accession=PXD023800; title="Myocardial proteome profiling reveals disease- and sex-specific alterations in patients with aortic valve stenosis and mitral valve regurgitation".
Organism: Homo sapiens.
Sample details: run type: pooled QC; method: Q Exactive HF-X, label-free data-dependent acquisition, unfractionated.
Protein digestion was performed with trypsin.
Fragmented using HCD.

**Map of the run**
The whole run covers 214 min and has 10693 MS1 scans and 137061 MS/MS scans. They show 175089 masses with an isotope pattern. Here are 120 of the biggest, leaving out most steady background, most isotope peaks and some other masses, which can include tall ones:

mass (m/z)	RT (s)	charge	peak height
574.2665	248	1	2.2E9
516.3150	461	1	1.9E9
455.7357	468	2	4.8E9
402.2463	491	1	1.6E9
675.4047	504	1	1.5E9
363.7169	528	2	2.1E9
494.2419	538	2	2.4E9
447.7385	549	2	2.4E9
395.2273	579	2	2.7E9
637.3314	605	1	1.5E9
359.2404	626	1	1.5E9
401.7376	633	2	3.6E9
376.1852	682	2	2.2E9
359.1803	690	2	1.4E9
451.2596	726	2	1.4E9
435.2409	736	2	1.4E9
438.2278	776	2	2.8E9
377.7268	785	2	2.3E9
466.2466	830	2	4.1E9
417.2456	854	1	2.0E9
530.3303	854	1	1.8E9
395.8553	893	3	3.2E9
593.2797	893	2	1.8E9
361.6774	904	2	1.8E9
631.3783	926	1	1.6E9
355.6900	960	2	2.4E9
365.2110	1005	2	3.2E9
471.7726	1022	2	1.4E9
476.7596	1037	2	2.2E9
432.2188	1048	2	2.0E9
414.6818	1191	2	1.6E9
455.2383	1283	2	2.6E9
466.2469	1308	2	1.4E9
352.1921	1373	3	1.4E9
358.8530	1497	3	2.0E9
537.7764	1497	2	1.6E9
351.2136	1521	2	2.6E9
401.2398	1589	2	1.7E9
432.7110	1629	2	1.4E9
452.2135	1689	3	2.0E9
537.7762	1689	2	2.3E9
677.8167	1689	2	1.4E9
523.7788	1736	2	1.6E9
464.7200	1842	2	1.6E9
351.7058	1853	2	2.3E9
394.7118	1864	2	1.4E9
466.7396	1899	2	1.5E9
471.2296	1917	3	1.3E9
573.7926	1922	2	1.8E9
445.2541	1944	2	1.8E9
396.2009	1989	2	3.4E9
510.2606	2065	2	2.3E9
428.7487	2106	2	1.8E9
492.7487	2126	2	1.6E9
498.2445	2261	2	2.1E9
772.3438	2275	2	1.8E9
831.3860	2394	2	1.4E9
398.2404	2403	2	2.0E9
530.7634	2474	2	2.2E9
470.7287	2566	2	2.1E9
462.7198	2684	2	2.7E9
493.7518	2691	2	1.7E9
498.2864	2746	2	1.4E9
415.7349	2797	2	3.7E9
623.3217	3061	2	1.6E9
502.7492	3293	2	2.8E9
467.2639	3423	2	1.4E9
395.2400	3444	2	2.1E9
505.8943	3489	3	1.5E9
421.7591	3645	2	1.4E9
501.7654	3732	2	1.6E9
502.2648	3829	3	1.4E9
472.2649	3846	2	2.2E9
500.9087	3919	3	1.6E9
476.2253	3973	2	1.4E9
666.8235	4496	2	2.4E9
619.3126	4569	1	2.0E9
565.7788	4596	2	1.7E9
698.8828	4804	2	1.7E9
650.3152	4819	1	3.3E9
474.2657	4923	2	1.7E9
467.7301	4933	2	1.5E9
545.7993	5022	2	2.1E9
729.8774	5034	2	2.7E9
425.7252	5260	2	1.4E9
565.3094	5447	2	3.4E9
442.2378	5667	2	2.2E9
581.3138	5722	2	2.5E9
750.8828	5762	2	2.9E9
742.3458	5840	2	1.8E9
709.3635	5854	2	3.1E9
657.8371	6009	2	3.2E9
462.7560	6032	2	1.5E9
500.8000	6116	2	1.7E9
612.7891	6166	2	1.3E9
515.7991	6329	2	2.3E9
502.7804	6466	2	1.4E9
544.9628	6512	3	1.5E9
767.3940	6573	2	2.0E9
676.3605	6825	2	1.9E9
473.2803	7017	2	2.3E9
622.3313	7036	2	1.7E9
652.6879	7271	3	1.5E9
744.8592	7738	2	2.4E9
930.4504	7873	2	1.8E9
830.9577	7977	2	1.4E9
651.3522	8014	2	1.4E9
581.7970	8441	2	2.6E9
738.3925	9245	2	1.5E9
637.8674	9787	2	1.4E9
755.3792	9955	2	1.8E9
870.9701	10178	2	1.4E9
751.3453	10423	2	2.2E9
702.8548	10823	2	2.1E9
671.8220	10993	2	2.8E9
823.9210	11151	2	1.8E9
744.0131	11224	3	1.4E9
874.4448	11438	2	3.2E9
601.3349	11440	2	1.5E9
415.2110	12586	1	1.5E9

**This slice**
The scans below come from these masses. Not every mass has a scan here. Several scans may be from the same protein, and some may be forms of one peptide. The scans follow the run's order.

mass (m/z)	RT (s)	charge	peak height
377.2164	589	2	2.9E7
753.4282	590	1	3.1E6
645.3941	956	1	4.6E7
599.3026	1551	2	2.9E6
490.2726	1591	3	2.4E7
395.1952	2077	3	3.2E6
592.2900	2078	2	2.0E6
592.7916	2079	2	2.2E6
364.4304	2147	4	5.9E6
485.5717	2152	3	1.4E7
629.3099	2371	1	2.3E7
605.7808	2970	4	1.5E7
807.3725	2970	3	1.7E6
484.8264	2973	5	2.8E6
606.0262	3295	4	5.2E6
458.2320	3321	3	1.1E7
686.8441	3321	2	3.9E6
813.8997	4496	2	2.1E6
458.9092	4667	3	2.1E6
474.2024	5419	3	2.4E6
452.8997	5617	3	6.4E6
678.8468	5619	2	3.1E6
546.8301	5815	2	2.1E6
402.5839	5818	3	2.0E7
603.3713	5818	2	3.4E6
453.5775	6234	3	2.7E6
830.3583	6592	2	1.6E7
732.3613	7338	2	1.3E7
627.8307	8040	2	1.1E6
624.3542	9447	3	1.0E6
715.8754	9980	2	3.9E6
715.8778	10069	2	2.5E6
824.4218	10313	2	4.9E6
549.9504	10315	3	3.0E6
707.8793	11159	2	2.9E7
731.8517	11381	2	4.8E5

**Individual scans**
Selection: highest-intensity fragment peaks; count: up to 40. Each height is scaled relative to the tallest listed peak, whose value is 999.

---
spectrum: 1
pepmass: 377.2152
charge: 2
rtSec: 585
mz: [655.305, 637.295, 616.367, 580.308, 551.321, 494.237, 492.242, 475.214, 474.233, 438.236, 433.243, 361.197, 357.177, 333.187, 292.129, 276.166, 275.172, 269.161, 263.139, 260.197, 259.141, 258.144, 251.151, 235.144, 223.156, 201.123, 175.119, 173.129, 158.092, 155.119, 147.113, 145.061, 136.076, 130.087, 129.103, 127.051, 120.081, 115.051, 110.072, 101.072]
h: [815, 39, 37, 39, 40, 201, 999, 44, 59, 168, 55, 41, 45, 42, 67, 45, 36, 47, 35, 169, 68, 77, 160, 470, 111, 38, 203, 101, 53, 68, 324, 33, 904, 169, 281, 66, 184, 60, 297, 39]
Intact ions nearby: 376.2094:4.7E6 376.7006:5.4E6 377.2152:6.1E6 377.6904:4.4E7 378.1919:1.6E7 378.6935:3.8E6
Peak identities: 147.113: y1 | 275.172: y3 | 616.367: y6 | 251.151: b2 | 129.103: y1-H2O | 130.087: y1-NH3 | 258.144: y3-NH3 | 223.156: a2 | 110.072: imm. H
Proposed peptide: HLVEAGK
Estimated confidence: 0.95
Protein: Isoform 2 of Interleukin-17 receptor E-like protein (IL17REL, Q6ZVW7-2)

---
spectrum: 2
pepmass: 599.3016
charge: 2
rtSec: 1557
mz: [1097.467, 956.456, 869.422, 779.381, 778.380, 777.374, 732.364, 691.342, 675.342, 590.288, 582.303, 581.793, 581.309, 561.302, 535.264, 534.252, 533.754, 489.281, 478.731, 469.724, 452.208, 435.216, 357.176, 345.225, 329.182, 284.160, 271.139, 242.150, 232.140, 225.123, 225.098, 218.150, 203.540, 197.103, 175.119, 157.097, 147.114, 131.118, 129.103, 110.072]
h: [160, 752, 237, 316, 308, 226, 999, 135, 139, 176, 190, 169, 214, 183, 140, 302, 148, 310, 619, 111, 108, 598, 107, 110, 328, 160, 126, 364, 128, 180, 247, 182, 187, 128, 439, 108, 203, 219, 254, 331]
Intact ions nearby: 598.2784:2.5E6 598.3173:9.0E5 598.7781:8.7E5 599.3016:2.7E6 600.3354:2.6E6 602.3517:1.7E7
Peak identities: 175.119: y1 | 489.281: y4 | 675.342: y6 | 732.364: y7 | 869.422: y8 | 435.216: y8++ | 956.456: y9 | 478.731: y9++ | 242.150: b2 | 329.182: b3 | 469.724: y9-H2O++ | 533.754: y10-H2O++ | 534.252: y10-NH3++ | 225.123: b2-NH3 | 197.103: internal SH-CO | 225.098: internal SH | 110.072: imm. H
Proposed peptide: LQSHGADTNVR
Estimated confidence: 0.99
Protein: Ankyrin repeat domain-containing protein 2 (ANKRD2, Q9GZV1)

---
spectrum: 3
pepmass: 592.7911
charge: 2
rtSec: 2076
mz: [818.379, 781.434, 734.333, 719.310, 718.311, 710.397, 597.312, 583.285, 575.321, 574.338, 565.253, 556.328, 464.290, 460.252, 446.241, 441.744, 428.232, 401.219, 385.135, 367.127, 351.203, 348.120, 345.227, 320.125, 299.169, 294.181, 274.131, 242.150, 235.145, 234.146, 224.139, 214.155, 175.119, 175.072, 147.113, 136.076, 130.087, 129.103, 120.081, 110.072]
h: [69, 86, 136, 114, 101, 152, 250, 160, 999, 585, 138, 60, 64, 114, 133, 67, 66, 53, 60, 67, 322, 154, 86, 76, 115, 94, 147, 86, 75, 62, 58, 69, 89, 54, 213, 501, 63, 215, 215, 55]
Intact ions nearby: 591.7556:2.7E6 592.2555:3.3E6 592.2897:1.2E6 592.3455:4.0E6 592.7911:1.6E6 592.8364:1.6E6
Peak identities: 175.119: y1 | 345.227: y3 | 460.252: y4 | 597.312: y5 | 710.397: y6 | 781.434: y7 | 441.744: y8++ | 385.135: b4-H2O | 583.285: prec-H2O++ | 110.072: imm. H
Proposed peptide: EGDTALHDAVR selected as M+1
Estimated confidence: 0.99
Protein: Ankyrin repeat domain-containing protein 2 (ANKRD2, Q9GZV1)

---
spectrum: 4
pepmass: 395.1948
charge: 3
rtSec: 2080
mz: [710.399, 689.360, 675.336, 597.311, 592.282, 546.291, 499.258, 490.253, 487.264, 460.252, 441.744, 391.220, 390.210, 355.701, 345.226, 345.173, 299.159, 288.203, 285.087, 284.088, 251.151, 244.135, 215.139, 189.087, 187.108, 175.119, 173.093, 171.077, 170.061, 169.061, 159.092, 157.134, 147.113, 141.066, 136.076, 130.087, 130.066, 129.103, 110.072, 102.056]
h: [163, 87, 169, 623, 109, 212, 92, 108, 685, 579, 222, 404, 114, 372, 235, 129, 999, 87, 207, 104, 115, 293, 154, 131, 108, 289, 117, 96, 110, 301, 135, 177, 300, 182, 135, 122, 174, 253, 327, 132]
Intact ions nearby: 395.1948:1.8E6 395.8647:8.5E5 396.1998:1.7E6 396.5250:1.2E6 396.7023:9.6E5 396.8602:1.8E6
Peak identities: 175.119: y1 | 345.226: y3 | 460.252: y4 | 597.311: y5 | 299.159: y5++ | 710.399: y6 | 355.701: y6++ | 391.220: y7++ | 441.744: y8++ | 499.258: y9++ | 490.253: y9-H2O++ | 169.061: b2-H2O | 284.088: b3-H2O | 102.056: a1 | 173.093: internal TA | 251.151: internal LH | 110.072: imm. H
Proposed peptide: EGDTALHDAVR
Estimated confidence: 0.99
Protein: Ankyrin repeat domain-containing protein 2 (ANKRD2, Q9GZV1)

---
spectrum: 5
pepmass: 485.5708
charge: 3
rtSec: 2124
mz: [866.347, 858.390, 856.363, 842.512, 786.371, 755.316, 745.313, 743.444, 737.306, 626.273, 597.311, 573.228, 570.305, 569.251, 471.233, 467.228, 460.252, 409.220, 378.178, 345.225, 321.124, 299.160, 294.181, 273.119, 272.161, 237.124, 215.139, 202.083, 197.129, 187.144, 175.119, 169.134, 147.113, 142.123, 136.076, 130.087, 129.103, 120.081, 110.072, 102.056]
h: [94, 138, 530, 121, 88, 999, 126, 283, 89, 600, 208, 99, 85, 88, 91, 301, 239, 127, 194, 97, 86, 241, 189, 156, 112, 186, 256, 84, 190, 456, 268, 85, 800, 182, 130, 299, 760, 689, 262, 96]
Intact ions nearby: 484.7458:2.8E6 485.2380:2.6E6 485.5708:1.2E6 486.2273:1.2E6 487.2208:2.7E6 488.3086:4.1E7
Compared with scan 4, this peptide measures about 271.13 Da heavier. Shared peaks include scan 4's y1, y3, y4, y5 and y5++.
Peak identities: 175.119: y1 | 345.225: y3 | 460.252: y4 | 597.311: y5 | 299.160: y5++ | 573.228: b5 | 745.313: b7 | 858.390: b8 | 102.056: imm. E | 110.072: imm. H
Proposed peptide: DREGDTALHDAVR
Estimated confidence: 0.99
Protein: Ankyrin repeat domain-containing protein 2 (ANKRD2, Q9GZV1)
Looks chimeric with: LTEGC(cam)SFR, 2+, precursor 485.23. Ions: 215.139: b2 | 409.220: y3 | 569.251: y4 | 626.273: y5 | 755.316: y6 | 856.363: y7

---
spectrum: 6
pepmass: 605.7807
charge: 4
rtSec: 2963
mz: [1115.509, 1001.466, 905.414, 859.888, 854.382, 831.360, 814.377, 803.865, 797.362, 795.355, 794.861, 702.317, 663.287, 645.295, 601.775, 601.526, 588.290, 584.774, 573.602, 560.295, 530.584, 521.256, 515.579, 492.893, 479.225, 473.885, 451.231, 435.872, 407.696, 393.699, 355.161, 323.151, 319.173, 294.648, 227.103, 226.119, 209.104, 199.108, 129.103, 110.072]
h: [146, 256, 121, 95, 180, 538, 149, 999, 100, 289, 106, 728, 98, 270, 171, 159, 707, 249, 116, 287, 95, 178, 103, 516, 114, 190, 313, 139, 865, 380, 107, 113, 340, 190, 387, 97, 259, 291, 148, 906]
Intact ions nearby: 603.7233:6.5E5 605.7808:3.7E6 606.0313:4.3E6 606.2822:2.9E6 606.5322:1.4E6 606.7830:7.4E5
Peak identities: 319.173: y3 | 645.295: y6 | 323.151: y6++ | 702.317: y7 | 831.360: y8 | 1001.466: y10 | 1115.509: y11 | 803.865: y16++ | 209.104: b2 | 451.231: b4 | 226.119: b4++ | 588.290: b5 | 294.648: b5++ | 407.696: b7++ | 584.774: b11++ | 435.872: b12+++ | 473.885: b13+++ | 492.893: b14+++ | 530.584: b15+++ | 573.602: b16+++ | 794.861: y16-H2O++ | 795.355: y16-NH3++ | 560.295: a5 | 601.526: prec-NH3++++ | 199.108: internal PE-CO | 227.103: internal PE | 355.161: internal EPGA | 110.072: imm. H | 601.775: prec-NH3++++ 13C
Proposed peptide: HALEHPEPGAEHNGLEGPNDSGR
Estimated confidence: 0.99
Protein: Ankyrin repeat domain-containing protein 2 (ANKRD2, Q9GZV1)

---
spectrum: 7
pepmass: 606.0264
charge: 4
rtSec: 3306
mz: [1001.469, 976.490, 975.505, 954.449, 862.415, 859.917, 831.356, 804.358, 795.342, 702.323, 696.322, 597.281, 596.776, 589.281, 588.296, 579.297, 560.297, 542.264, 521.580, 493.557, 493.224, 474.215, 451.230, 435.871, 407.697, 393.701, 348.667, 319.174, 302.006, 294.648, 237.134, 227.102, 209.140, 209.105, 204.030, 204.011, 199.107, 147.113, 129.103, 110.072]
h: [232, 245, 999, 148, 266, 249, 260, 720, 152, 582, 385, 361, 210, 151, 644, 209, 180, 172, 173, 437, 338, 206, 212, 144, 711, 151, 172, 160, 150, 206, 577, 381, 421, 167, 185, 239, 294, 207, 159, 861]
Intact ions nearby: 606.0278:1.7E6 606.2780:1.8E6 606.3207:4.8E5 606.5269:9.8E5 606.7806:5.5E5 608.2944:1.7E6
Relative to scan 6, the neutral mass is about 0.98 Da heavier. Recurring here: that scan's b5, b5++, b7++, b12+++, y3, y7, y8 and y10. Moved by the same mass, divided by the ion's charge: scan 6's b13+++ to 474.215, b14+++ to 493.224, y16++ to 804.358.
Peak identities: 319.174: y3 | 702.323: y7 | 831.356: y8 | 1001.469: y10 | 804.358: y16++ | 209.105: b2 | 451.230: b4 | 588.296: b5 | 294.648: b5++ | 407.697: b7++ | 435.871: b12+++ | 474.215: b13+++ | 493.224: b14+++ | 795.342: y16-H2O++ | 560.297: a5 | 199.107: internal PE-CO | 227.102: internal PE | 110.072: imm. H | 493.557: b14+++ 13C
Proposed peptide: HALEHPEPGAEHN(deam)GLEGPNDSGR
Estimated confidence: 0.80
Alternative assignments: none of these (prob. 0.20)
Protein: Ankyrin repeat domain-containing protein 2 (ANKRD2, Q9GZV1), if the peptide is right

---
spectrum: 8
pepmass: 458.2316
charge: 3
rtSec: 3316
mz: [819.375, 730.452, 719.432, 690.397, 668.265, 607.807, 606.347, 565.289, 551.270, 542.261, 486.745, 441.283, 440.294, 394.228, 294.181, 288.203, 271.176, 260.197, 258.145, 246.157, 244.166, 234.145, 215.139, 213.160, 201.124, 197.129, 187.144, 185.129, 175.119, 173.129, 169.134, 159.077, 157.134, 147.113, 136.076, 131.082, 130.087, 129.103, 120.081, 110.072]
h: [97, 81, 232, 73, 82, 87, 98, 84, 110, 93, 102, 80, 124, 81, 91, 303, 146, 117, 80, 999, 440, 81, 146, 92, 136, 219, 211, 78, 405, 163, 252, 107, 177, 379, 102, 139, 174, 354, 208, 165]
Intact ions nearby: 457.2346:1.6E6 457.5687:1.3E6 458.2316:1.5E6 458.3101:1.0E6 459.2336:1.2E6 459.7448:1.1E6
Peak identities: 147.113: y1 | 486.745: y8++ | 551.270: y9++ | 607.807: y10++ | 159.077: b2 | 129.103: y1-H2O | 130.087: y1-NH3 | 258.145: y2-H2O | 542.261: y9-H2O++ | 131.082: a2 | 244.166: a3 | 110.072: imm. H
Proposed peptide: ASLEGHM(ox)EILEK
Estimated confidence: 0.90
Protein: Ankyrin repeat domain-containing protein 2 (ANKRD2, Q9GZV1)

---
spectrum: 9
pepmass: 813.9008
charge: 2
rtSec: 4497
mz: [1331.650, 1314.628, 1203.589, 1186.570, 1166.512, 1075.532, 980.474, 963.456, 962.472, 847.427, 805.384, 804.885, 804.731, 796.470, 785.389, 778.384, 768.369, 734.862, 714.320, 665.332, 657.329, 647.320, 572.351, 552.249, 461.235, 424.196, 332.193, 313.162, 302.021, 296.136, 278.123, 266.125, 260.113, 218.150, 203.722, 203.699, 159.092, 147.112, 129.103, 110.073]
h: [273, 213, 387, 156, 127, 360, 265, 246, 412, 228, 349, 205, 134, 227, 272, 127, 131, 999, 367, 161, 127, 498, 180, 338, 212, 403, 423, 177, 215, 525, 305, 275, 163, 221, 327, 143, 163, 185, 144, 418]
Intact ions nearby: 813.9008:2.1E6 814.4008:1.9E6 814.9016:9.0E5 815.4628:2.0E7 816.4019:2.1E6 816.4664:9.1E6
Peak identities: 147.112: y1 | 218.150: y2 | 332.193: y3 | 461.235: y4 | 647.320: y5 | 847.427: y7 | 962.472: y8 | 1075.532: y9 | 1203.589: y10 | 1331.650: y11 | 734.862: y12++ | 778.384: y13++ | 296.136: b3 | 424.196: b4 | 552.249: b5 | 665.332: b6 | 980.474: b9 | 129.103: y1-H2O | 1186.570: y10-NH3 | 1314.628: y11-NH3 | 657.329: y11-H2O++ | 278.123: b3-H2O | 963.456: b9-NH3 | 804.885: prec-H2O++ | 805.384: prec-NH3++ | 266.125: internal HQ | 110.073: imm. H | 159.092: imm. W
Proposed peptide: ASHQQLDTVWENAK
Estimated confidence: 0.99
Protein: Ecto-ADP-ribosyltransferase 3 (ART3, Q13508)

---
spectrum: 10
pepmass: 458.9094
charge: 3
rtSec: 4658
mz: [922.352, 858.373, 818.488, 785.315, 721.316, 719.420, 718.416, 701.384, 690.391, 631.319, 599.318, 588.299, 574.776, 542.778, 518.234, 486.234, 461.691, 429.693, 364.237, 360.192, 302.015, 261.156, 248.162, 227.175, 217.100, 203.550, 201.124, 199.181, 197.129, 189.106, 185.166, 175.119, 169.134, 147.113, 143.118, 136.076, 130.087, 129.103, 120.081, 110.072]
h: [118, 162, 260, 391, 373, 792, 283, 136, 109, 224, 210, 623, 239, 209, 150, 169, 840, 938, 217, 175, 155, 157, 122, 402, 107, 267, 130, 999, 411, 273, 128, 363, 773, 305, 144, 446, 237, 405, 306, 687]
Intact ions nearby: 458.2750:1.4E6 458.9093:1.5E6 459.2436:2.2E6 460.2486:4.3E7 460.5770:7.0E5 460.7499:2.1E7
Peak identities: 147.113: y1 | 248.162: y2 | 785.315: y7 | 461.691: y8++ | 518.234: y9++ | 574.776: y10++ | 631.319: y11++ | 227.175: b2 | 129.103: y1-H2O | 130.087: y1-NH3 | 721.316: y7-CH4SO | 858.373: y8-CH4SO | 429.693: y8-CH4SO++ | 486.234: y9-CH4SO++ | 542.778: y10-CH4SO++ | 599.318: y11-CH4SO++ | 199.181: a2 | 364.237: internal LLH | 110.072: imm. H
Proposed peptide: LLLLHGADM(ox)M(ox)TK
Estimated confidence: 0.99
Protein: Ankyrin repeat domain-containing protein 2 (ANKRD2, Q9GZV1)

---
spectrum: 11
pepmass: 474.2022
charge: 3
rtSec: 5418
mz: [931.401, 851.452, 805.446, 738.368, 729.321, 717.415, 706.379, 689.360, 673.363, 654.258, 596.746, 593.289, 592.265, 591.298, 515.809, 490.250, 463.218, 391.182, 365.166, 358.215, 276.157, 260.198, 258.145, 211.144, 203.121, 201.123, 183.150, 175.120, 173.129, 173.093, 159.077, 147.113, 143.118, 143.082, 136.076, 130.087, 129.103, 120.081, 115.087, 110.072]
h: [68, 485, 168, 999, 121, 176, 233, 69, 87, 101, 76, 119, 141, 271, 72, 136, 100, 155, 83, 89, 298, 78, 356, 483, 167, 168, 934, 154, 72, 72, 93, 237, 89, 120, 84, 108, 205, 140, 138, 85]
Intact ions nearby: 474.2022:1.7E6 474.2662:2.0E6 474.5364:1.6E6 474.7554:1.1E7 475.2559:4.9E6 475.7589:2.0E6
Peak identities: 175.120: y1 | 592.265: y4 | 729.321: y5 | 365.166: y5++ | 931.401: y7 | 596.746: y9++ | 654.258: y10++ | 201.123: a2 | 110.072: imm. H
Proposed peptide: LDC(cam)TAMHWAC(cam)R
Estimated confidence: 0.90
Protein: Ankyrin repeat domain-containing protein 2 (ANKRD2, Q9GZV1)

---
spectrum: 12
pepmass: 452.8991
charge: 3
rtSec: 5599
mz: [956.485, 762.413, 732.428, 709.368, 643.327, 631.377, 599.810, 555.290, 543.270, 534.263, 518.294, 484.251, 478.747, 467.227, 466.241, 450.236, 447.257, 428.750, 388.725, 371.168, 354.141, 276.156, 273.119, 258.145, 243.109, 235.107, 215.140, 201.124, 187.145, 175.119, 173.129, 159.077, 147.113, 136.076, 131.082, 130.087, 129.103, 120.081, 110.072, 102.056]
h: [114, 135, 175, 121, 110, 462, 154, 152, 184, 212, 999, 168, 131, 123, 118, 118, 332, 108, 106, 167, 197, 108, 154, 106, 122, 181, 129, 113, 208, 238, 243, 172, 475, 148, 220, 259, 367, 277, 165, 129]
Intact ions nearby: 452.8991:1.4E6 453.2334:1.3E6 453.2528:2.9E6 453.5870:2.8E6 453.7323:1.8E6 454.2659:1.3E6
Compared with scan 8, this peptide measures about 16.00 Da lighter. Recurring here: scan 8's b2 and y1. Shifted by that mass, divided by the ion's charge: scan 8's y8++ to 478.747, y9++ to 543.270, y10++ to 599.810.
Peak identities: 147.113: y1 | 276.156: y2 | 631.377: y5 | 762.413: y6 | 450.236: y7++ | 956.485: y8 | 478.747: y8++ | 543.270: y9++ | 599.810: y10++ | 643.327: y11++ | 159.077: b2 | 129.103: y1-H2O | 130.087: y1-NH3 | 258.145: y2-H2O | 534.263: y9-H2O++ | 131.082: a2 | 102.056: imm. E | 110.072: imm. H
Proposed peptide: ASLEGHMEILEK
Estimated confidence: 0.99
Protein: Ankyrin repeat domain-containing protein 2 (ANKRD2, Q9GZV1)

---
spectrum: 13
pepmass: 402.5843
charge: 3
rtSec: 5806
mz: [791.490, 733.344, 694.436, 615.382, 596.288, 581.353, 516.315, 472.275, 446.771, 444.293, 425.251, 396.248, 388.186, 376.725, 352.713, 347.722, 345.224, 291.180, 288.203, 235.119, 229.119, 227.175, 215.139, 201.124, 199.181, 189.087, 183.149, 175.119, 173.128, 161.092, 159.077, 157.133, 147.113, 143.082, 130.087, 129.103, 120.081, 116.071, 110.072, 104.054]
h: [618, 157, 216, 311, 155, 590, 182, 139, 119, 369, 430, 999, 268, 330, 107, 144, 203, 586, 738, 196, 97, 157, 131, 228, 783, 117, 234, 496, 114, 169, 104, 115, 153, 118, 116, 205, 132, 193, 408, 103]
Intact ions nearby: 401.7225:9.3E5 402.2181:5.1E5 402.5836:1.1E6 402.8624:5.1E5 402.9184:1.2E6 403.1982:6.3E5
Peak identities: 175.119: y1 | 345.224: y3 | 444.293: y4 | 581.353: y5 | 291.180: y5++ | 694.436: y6 | 347.722: y6++ | 791.490: y7 | 396.248: y7++ | 446.771: y8++ | 227.175: b2 | 516.315: b10++ | 199.181: a2 | 161.092: internal ST-CO | 173.128: internal LS-CO | 189.087: internal ST | 201.124: internal LS | 110.072: imm. H
Proposed peptide: LLSTPLHVAVR
Estimated confidence: 0.99
Protein: Ankyrin repeat domain-containing protein 2 (ANKRD2, Q9GZV1)

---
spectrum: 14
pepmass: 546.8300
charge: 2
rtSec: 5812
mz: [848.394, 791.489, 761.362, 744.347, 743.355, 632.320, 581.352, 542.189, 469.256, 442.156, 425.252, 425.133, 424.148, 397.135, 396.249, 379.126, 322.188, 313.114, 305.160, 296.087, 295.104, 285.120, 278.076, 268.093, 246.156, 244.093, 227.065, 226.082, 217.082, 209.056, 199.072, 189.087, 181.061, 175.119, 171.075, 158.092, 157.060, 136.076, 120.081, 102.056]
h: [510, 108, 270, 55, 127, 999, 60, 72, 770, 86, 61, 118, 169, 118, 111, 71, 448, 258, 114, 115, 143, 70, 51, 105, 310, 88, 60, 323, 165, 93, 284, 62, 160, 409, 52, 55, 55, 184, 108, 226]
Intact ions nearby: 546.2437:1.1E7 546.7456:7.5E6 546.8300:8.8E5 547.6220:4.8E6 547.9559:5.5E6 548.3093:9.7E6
Compared with scan 13, this peptide measures about 113.09 Da lighter. Shared peaks include that scan's y1, y5, y7 and y7++.
Peak identities: 175.119: y1 | 581.352: y5 | 791.489: y7 | 396.249: y7++ | 158.092: y1-NH3
Proposed peptide: LSTPLHVAVR
Estimated confidence: 0.55
Alternative assignments: none of these (prob. 0.45)
Protein: Ankyrin repeat domain-containing protein 2 (ANKRD2, Q9GZV1), if the peptide is right

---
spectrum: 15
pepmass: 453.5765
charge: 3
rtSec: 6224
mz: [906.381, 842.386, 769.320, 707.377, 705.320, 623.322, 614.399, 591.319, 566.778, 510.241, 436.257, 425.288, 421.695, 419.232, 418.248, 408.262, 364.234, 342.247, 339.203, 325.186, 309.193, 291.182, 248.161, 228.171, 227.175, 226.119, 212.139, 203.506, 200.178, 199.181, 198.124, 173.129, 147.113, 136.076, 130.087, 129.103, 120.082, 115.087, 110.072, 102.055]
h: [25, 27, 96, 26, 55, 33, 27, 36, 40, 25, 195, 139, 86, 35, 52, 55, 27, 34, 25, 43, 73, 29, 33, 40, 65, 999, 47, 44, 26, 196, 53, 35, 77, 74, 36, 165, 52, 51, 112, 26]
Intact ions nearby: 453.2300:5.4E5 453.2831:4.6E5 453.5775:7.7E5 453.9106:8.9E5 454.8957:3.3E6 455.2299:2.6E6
Against scan 10, this peptide measures about 16.00 Da lighter. Shared peaks include that scan's b2, y1 and y2. Moved by the same mass, divided by the ion's charge: scan 10's y7 to 769.320, y9++ to 510.241, y10++ to 566.778, y11++ to 623.322.
Peak identities: 147.113: y1 | 248.161: y2 | 769.320: y7 | 906.381: y8 | 510.241: y9++ | 566.778: y10++ | 623.322: y11++ | 227.175: b2 | 129.103: y1-H2O | 130.087: y1-NH3 | 705.320: y7-CH4SO | 842.386: y8-CH4SO | 591.319: y11-CH4SO++ | 199.181: a2 | 364.234: internal LLH | 110.072: imm. H
Proposed peptide: LLLLHGADM(ox)MTK
Estimated confidence: 0.55
Alternative assignments: LLLLHGADMM(ox)TK (prob. 0.45)
Protein: Ankyrin repeat domain-containing protein 2 (ANKRD2, Q9GZV1)

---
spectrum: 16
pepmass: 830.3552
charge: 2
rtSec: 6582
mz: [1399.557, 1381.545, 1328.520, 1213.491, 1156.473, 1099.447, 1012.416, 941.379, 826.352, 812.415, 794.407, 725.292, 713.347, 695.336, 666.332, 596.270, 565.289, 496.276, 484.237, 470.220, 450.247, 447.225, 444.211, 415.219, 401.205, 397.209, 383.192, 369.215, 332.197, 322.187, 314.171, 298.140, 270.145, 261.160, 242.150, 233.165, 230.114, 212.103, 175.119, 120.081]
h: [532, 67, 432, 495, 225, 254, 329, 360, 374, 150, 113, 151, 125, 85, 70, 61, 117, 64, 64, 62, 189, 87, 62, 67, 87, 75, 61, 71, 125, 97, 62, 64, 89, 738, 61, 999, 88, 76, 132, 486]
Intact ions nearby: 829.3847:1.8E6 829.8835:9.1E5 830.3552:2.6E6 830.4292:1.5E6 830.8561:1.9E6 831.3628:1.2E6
Peak identities: 175.119: y1 | 322.187: y2 | 450.247: y3 | 826.352: y6 | 941.379: y7 | 1012.416: y8 | 1099.447: y9 | 1156.473: y10 | 1213.491: y11 | 1328.520: y12 | 1399.557: y13 | 261.160: b2 | 332.197: b3 | 447.225: b4 | 1381.545: y13-H2O | 233.165: a2 | 120.081: imm. F
Proposed peptide: FLADGGSADTC(cam)DQFR
Estimated confidence: 0.99
Protein: Ankyrin repeat domain-containing protein 2 (ANKRD2, Q9GZV1)

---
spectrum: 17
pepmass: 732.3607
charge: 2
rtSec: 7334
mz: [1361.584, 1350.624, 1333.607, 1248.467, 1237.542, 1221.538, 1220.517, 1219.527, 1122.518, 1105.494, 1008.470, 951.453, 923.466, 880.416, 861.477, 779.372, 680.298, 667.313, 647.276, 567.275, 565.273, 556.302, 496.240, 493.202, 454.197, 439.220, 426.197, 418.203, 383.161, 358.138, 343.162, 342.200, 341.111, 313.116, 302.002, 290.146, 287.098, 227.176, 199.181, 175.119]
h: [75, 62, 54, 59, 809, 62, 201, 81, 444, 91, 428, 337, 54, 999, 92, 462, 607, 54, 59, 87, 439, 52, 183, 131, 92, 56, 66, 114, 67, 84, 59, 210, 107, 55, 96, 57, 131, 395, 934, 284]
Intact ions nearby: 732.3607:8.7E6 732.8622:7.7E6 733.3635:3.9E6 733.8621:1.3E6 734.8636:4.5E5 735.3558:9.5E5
Peak identities: 175.119: y1 | 290.146: y2 | 418.203: y3 | 565.273: y4 | 680.298: y5 | 779.372: y6 | 880.416: y7 | 951.453: y8 | 1008.470: y9 | 1122.518: y10 | 1237.542: y11 | 1350.624: y12 | 227.176: b2 | 342.200: b3 | 1105.494: y10-NH3 | 1219.527: y11-H2O | 1220.517: y11-NH3 | 1333.607: y12-NH3 | 667.313: y12-NH3++ | 439.220: b4-NH3 | 496.240: b5-NH3 | 567.275: b6-NH3 | 199.181: a2 | 287.098: internal DNG | 343.162: internal LDN | 358.138: internal DNGA
Proposed peptide: LLDNGATVDFQDR
Estimated confidence: 0.99
Protein: Ankyrin repeat domain-containing protein 2 (ANKRD2, Q9GZV1)

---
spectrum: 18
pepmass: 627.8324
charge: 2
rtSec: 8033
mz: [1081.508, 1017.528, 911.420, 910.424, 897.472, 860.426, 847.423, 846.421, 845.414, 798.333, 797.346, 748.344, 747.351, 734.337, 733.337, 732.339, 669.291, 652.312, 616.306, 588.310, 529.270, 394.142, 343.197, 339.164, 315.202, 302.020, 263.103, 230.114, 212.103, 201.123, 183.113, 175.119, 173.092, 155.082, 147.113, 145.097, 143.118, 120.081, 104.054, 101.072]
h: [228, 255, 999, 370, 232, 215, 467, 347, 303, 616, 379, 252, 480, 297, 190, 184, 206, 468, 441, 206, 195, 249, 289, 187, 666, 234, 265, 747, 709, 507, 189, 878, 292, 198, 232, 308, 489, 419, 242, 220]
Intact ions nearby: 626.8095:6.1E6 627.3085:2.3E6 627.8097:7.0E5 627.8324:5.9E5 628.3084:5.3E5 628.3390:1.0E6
Peak identities: 147.113: y1 | 652.312: y5 | 230.114: b2 | 343.197: b3 | 588.310: y5-CH4SO | 212.103: b2-H2O | 315.202: a3 | 101.072: imm. Q | 104.054: imm. M | 120.081: imm. F
Proposed peptide: TQIFLPM(ox)NFK
Estimated confidence: 0.99
Protein: Ecto-ADP-ribosyltransferase 3 (ART3, Q13508)

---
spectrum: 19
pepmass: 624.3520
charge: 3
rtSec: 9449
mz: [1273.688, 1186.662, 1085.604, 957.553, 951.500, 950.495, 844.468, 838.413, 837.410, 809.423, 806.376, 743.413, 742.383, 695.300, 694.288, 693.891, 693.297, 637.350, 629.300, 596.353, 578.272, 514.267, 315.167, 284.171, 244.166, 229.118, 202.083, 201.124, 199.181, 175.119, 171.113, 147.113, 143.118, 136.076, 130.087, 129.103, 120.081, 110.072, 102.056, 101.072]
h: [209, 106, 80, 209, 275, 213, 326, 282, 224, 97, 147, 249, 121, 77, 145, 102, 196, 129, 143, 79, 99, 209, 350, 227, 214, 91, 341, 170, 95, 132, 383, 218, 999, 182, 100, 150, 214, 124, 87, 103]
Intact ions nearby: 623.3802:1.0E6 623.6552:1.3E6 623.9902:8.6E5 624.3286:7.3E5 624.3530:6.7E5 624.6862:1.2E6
Peak identities: 147.113: y1 | 284.171: y2 | 596.353: y5 | 743.413: y6 | 844.468: y7 | 957.553: y8 | 1085.604: y9 | 1186.662: y10 | 1273.688: y11 | 637.350: y11++ | 693.891: y12++ | 171.113: b2 | 129.103: y1-H2O | 130.087: y1-NH3 | 143.118: a2 | 201.124: internal LS | 202.083: internal SN | 315.167: internal SNL | 101.072: imm. Q | 110.072: imm. H | 120.081: imm. F
Proposed peptide: AVSNLLSTQLTFQAIHK
Estimated confidence: 0.99
Protein: cGMP-inhibited 3',5'-cyclic phosphodiesterase 3A (PDE3A, Q14432)

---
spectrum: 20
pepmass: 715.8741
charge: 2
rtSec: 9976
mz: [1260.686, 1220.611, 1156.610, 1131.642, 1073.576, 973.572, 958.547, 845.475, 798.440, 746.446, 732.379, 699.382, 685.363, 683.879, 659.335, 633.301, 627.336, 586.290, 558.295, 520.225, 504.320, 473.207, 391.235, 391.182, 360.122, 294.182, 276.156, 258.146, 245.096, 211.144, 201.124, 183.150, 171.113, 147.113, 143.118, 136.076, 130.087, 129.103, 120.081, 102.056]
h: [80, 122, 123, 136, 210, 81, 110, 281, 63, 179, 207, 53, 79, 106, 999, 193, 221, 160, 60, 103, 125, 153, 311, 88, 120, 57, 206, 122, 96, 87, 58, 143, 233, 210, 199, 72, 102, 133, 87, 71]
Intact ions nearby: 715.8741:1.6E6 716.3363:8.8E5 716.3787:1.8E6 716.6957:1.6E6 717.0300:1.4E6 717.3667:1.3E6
Peak identities: 147.113: y1 | 276.156: y2 | 391.182: y3 | 520.225: y4 | 732.379: y6 | 958.547: y8 | 1073.576: y9 | 1220.611: y10 | 659.335: y11++ | 211.144: b2 | 473.207: b4 | 586.290: b5 | 699.382: b6 | 798.440: b7 | 129.103: y1-H2O | 130.087: y1-NH3 | 258.146: y2-H2O | 1156.610: y10-CH4SO | 627.336: y11-CH4SO++ | 183.150: a2 | 558.295: a5 | 683.879: prec-CH4SO++ | 245.096: internal PM(ox) | 360.122: internal PM(ox)D | 685.363: internal PM(ox)DLLV | 102.056: imm. E
Proposed peptide: LPM(ox)DLLVLEDEK
Estimated confidence: 0.99
Protein: Ankyrin repeat domain-containing protein 2 (ANKRD2, Q9GZV1)
Looks chimeric with: VAEGTQVLELPFK, 2+, precursor 715.90. Ions: 171.113: b2 | 294.182: y2 | 391.235: y3 | 504.320: y4 | 746.446: y6 | 973.572: y8 | 1131.642: y10 | 1260.686: y11

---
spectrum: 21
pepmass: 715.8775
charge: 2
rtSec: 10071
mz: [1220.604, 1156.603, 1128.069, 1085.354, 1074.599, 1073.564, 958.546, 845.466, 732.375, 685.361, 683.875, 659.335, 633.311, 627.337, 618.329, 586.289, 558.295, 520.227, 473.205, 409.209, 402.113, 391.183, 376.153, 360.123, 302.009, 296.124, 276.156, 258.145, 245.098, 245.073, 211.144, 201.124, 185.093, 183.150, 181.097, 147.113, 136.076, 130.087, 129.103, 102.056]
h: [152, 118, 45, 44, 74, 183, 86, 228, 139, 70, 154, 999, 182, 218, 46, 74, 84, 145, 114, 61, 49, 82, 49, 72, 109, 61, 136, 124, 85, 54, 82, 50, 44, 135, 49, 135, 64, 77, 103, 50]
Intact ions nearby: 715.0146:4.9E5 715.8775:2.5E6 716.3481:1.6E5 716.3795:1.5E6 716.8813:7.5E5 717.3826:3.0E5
The same precursor as scan 20, but 2 min later. The peaks in common include that scan's y2, y3, y4, y6, y8, y9, y10 and y11++.
Peak identities: 147.113: y1 | 276.156: y2 | 391.183: y3 | 520.227: y4 | 633.311: y5 | 732.375: y6 | 845.466: y7 | 958.546: y8 | 1073.564: y9 | 1220.604: y10 | 659.335: y11++ | 211.144: b2 | 473.205: b4 | 586.289: b5 | 129.103: y1-H2O | 130.087: y1-NH3 | 258.145: y2-H2O | 1156.603: y10-CH4SO | 627.337: y11-CH4SO++ | 409.209: b4-CH4SO | 183.150: a2 | 558.295: a5 | 683.875: prec-CH4SO++ | 245.098: internal PM(ox) | 360.123: internal PM(ox)D | 376.153: internal M(ox)DL | 685.361: internal PM(ox)DLLV | 102.056: imm. E
Proposed peptide: LPM(ox)DLLVLEDEK
Estimated confidence: 0.99
Protein: Ankyrin repeat domain-containing protein 2 (ANKRD2, Q9GZV1)

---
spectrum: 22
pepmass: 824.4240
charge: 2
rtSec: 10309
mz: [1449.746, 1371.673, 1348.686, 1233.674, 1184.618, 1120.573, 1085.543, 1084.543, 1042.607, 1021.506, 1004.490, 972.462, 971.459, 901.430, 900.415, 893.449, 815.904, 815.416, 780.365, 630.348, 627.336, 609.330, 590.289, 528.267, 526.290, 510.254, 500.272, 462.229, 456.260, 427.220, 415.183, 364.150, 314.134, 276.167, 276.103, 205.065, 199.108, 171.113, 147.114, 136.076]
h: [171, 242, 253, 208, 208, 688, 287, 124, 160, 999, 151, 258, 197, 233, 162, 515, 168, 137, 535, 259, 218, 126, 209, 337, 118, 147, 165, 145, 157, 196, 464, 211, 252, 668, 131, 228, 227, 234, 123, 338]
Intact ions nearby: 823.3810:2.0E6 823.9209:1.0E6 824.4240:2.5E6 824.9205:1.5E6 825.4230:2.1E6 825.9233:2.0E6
Peak identities: 276.167: y2 | 462.229: y4 | 590.289: y5 | 780.365: y6 | 893.449: y7 | 1021.506: y8 | 1120.573: y9 | 1348.686: y11 | 1449.746: y12 | 199.108: b2 | 415.183: b4 | 528.267: b5 | 627.336: b6 | 1004.490: y8-NH3 | 510.254: b5-H2O | 609.330: b6-H2O | 171.113: a2 | 500.272: a5 | 815.416: prec-H2O++ | 815.904: prec-NH3++ | 314.134: internal PTD | 427.220: internal PTDL | 526.290: internal PTDLV
Proposed peptide: TPTDLVQLW(kyn)QADTR
Estimated confidence: 0.90
Protein: Ankyrin repeat domain-containing protein 2 (ANKRD2, Q9GZV1)

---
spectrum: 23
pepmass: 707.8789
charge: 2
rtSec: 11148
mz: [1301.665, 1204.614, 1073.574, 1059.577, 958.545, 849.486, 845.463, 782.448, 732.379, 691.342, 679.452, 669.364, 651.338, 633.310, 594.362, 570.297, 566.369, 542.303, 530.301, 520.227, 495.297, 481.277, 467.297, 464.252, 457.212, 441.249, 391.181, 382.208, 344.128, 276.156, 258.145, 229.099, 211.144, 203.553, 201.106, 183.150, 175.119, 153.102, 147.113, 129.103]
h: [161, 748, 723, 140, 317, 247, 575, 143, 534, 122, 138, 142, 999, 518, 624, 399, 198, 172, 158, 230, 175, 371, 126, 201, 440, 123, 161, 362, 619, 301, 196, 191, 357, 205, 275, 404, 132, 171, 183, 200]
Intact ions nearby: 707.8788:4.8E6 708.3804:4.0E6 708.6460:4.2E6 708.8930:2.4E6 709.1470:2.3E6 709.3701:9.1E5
Relative to scan 20, this peptide measures about 15.99 Da lighter. Shared peaks include that scan's b2, y1, y2, y3, y4, y6, y8 and y9. Shifted by that mass, divided by the ion's charge: scan 20's b4 to 457.212, b5 to 570.297, b7 to 782.448, y10 to 1204.614, y11++ to 651.338.
Peak identities: 147.113: y1 | 276.156: y2 | 391.181: y3 | 520.227: y4 | 633.310: y5 | 732.379: y6 | 845.463: y7 | 958.545: y8 | 1073.574: y9 | 1204.614: y10 | 1301.665: y11 | 651.338: y11++ | 211.144: b2 | 457.212: b4 | 570.297: b5 | 782.448: b7 | 129.103: y1-H2O | 258.145: y2-H2O | 183.150: a2 | 542.303: a5 | 201.106: internal PM-CO | 229.099: internal PM | 344.128: internal PMD | 669.364: internal PMDLLV
Proposed peptide: LPMDLLVLEDEK
Estimated confidence: 0.99
Protein: Ankyrin repeat domain-containing protein 2 (ANKRD2, Q9GZV1)

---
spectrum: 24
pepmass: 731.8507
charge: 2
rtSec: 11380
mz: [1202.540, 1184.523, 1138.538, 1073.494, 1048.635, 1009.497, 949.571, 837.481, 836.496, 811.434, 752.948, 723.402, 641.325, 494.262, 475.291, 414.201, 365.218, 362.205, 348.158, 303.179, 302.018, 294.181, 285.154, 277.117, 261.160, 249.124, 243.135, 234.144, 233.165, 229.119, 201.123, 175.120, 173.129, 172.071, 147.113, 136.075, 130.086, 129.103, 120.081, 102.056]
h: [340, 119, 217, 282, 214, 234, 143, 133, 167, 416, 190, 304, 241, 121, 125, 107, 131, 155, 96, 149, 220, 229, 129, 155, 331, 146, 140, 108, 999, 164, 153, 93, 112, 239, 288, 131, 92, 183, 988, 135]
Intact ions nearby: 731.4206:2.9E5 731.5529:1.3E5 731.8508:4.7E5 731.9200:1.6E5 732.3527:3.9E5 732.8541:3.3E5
Peak identities: 147.113: y1 | 294.181: y2 | 365.218: y3 | 494.262: y4 | 641.325: y5 | 811.434: y7 | 1073.494: y9 | 1202.540: y10 | 261.160: b2 | 129.103: y1-H2O | 130.086: y1-NH3 | 1009.497: y9-CH4SO | 1138.538: y10-CH4SO | 1184.523: y10-H2O | 233.165: a2 | 362.205: a3 | 249.124: internal FE-CO | 277.117: internal FE | 348.158: internal FEA | 102.056: imm. E | 120.081: imm. F
Proposed peptide: LFEDM(ox)GLFEAFK
Estimated confidence: 0.99
Protein: cGMP-inhibited 3',5'-cyclic phosphodiesterase 3A (PDE3A, Q14432)
Looks chimeric with: GNLEVLLFTIQSK, 2+, precursor 731.42. Ions: 172.071: b2 | 234.144: y2 | 285.154: b3 | 414.201: b4 | 475.291: y4 | 723.402: y6 | 949.571: y8 | 1048.635: y9

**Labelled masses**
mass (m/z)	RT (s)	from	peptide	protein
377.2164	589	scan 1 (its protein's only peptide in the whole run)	HLVEAGK	IL17REL (rests on one peptide)
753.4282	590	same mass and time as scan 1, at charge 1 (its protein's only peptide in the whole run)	HLVEAGK	IL17REL (rests on one peptide)
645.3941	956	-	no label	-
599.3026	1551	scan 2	LQSHGADTNVR	ANKRD2
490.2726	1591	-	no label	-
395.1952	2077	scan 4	EGDTALHDAVR	ANKRD2
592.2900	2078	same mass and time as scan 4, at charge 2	EGDTALHDAVR	ANKRD2
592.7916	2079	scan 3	EGDTALHDAVR selected as M+1	ANKRD2
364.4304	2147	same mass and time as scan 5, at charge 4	DREGDTALHDAVR	ANKRD2
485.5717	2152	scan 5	DREGDTALHDAVR	ANKRD2
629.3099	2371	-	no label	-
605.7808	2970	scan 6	HALEHPEPGAEHNGLEGPNDSGR	ANKRD2
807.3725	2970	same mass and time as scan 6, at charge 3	HALEHPEPGAEHNGLEGPNDSGR	ANKRD2
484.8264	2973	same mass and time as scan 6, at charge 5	HALEHPEPGAEHNGLEGPNDSGR	ANKRD2
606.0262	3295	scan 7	HALEHPEPGAEHN(deam)GLEGPNDSGR (uncertain)	ANKRD2, if the peptide is right
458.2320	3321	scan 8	ASLEGHM(ox)EILEK	ANKRD2
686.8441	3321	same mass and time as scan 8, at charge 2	ASLEGHM(ox)EILEK	ANKRD2
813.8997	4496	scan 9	ASHQQLDTVWENAK	ART3
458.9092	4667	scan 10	LLLLHGADM(ox)M(ox)TK	ANKRD2
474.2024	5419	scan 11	LDC(cam)TAMHWAC(cam)R	ANKRD2
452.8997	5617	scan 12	ASLEGHMEILEK	ANKRD2
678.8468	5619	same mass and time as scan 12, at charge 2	ASLEGHMEILEK	ANKRD2
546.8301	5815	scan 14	LSTPLHVAVR (uncertain)	ANKRD2, if the peptide is right
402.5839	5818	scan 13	LLSTPLHVAVR	ANKRD2
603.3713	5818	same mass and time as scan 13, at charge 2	LLSTPLHVAVR	ANKRD2
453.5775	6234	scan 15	LLLLHGADM(ox)MTK (site uncertain)	ANKRD2
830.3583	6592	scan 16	FLADGGSADTC(cam)DQFR	ANKRD2
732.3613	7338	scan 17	LLDNGATVDFQDR	ANKRD2
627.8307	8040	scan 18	TQIFLPM(ox)NFK	ART3
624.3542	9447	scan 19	AVSNLLSTQLTFQAIHK	PDE3A
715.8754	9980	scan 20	LPM(ox)DLLVLEDEK	ANKRD2
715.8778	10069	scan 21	LPM(ox)DLLVLEDEK	ANKRD2
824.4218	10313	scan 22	TPTDLVQLW(kyn)QADTR	ANKRD2
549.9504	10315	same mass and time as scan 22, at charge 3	TPTDLVQLW(kyn)QADTR	ANKRD2
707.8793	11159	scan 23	LPMDLLVLEDEK	ANKRD2
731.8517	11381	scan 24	LFEDM(ox)GLFEAFK	PDE3A

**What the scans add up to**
- Scans 2, 3, 4, 5, 6, 8, 10, 11, 12, 13, 15, 16, 17, 20, 21, 22 and 23: 12 peptides of Ankyrin repeat domain-containing protein 2 (ANKRD2, Q9GZV1). These scans cover residues 66-77, 167-181, 188-223, 233-243, 246-256, 277-289, 298-309 and 315-351 of its 360 residues. Scans 7 and 14 may belong here too.
- Scans 9 and 18: 2 peptides of Ecto-ADP-ribosyltransferase 3 (ART3, Q13508). These scans cover residues 61-74 and 82-91 of its 389 residues.
- Scans 19 and 24: 2 peptides of cGMP-inhibited 3',5'-cyclic phosphodiesterase 3A (PDE3A, Q14432). These scans cover residues 376-392 and 718-729 of its 1141 residues.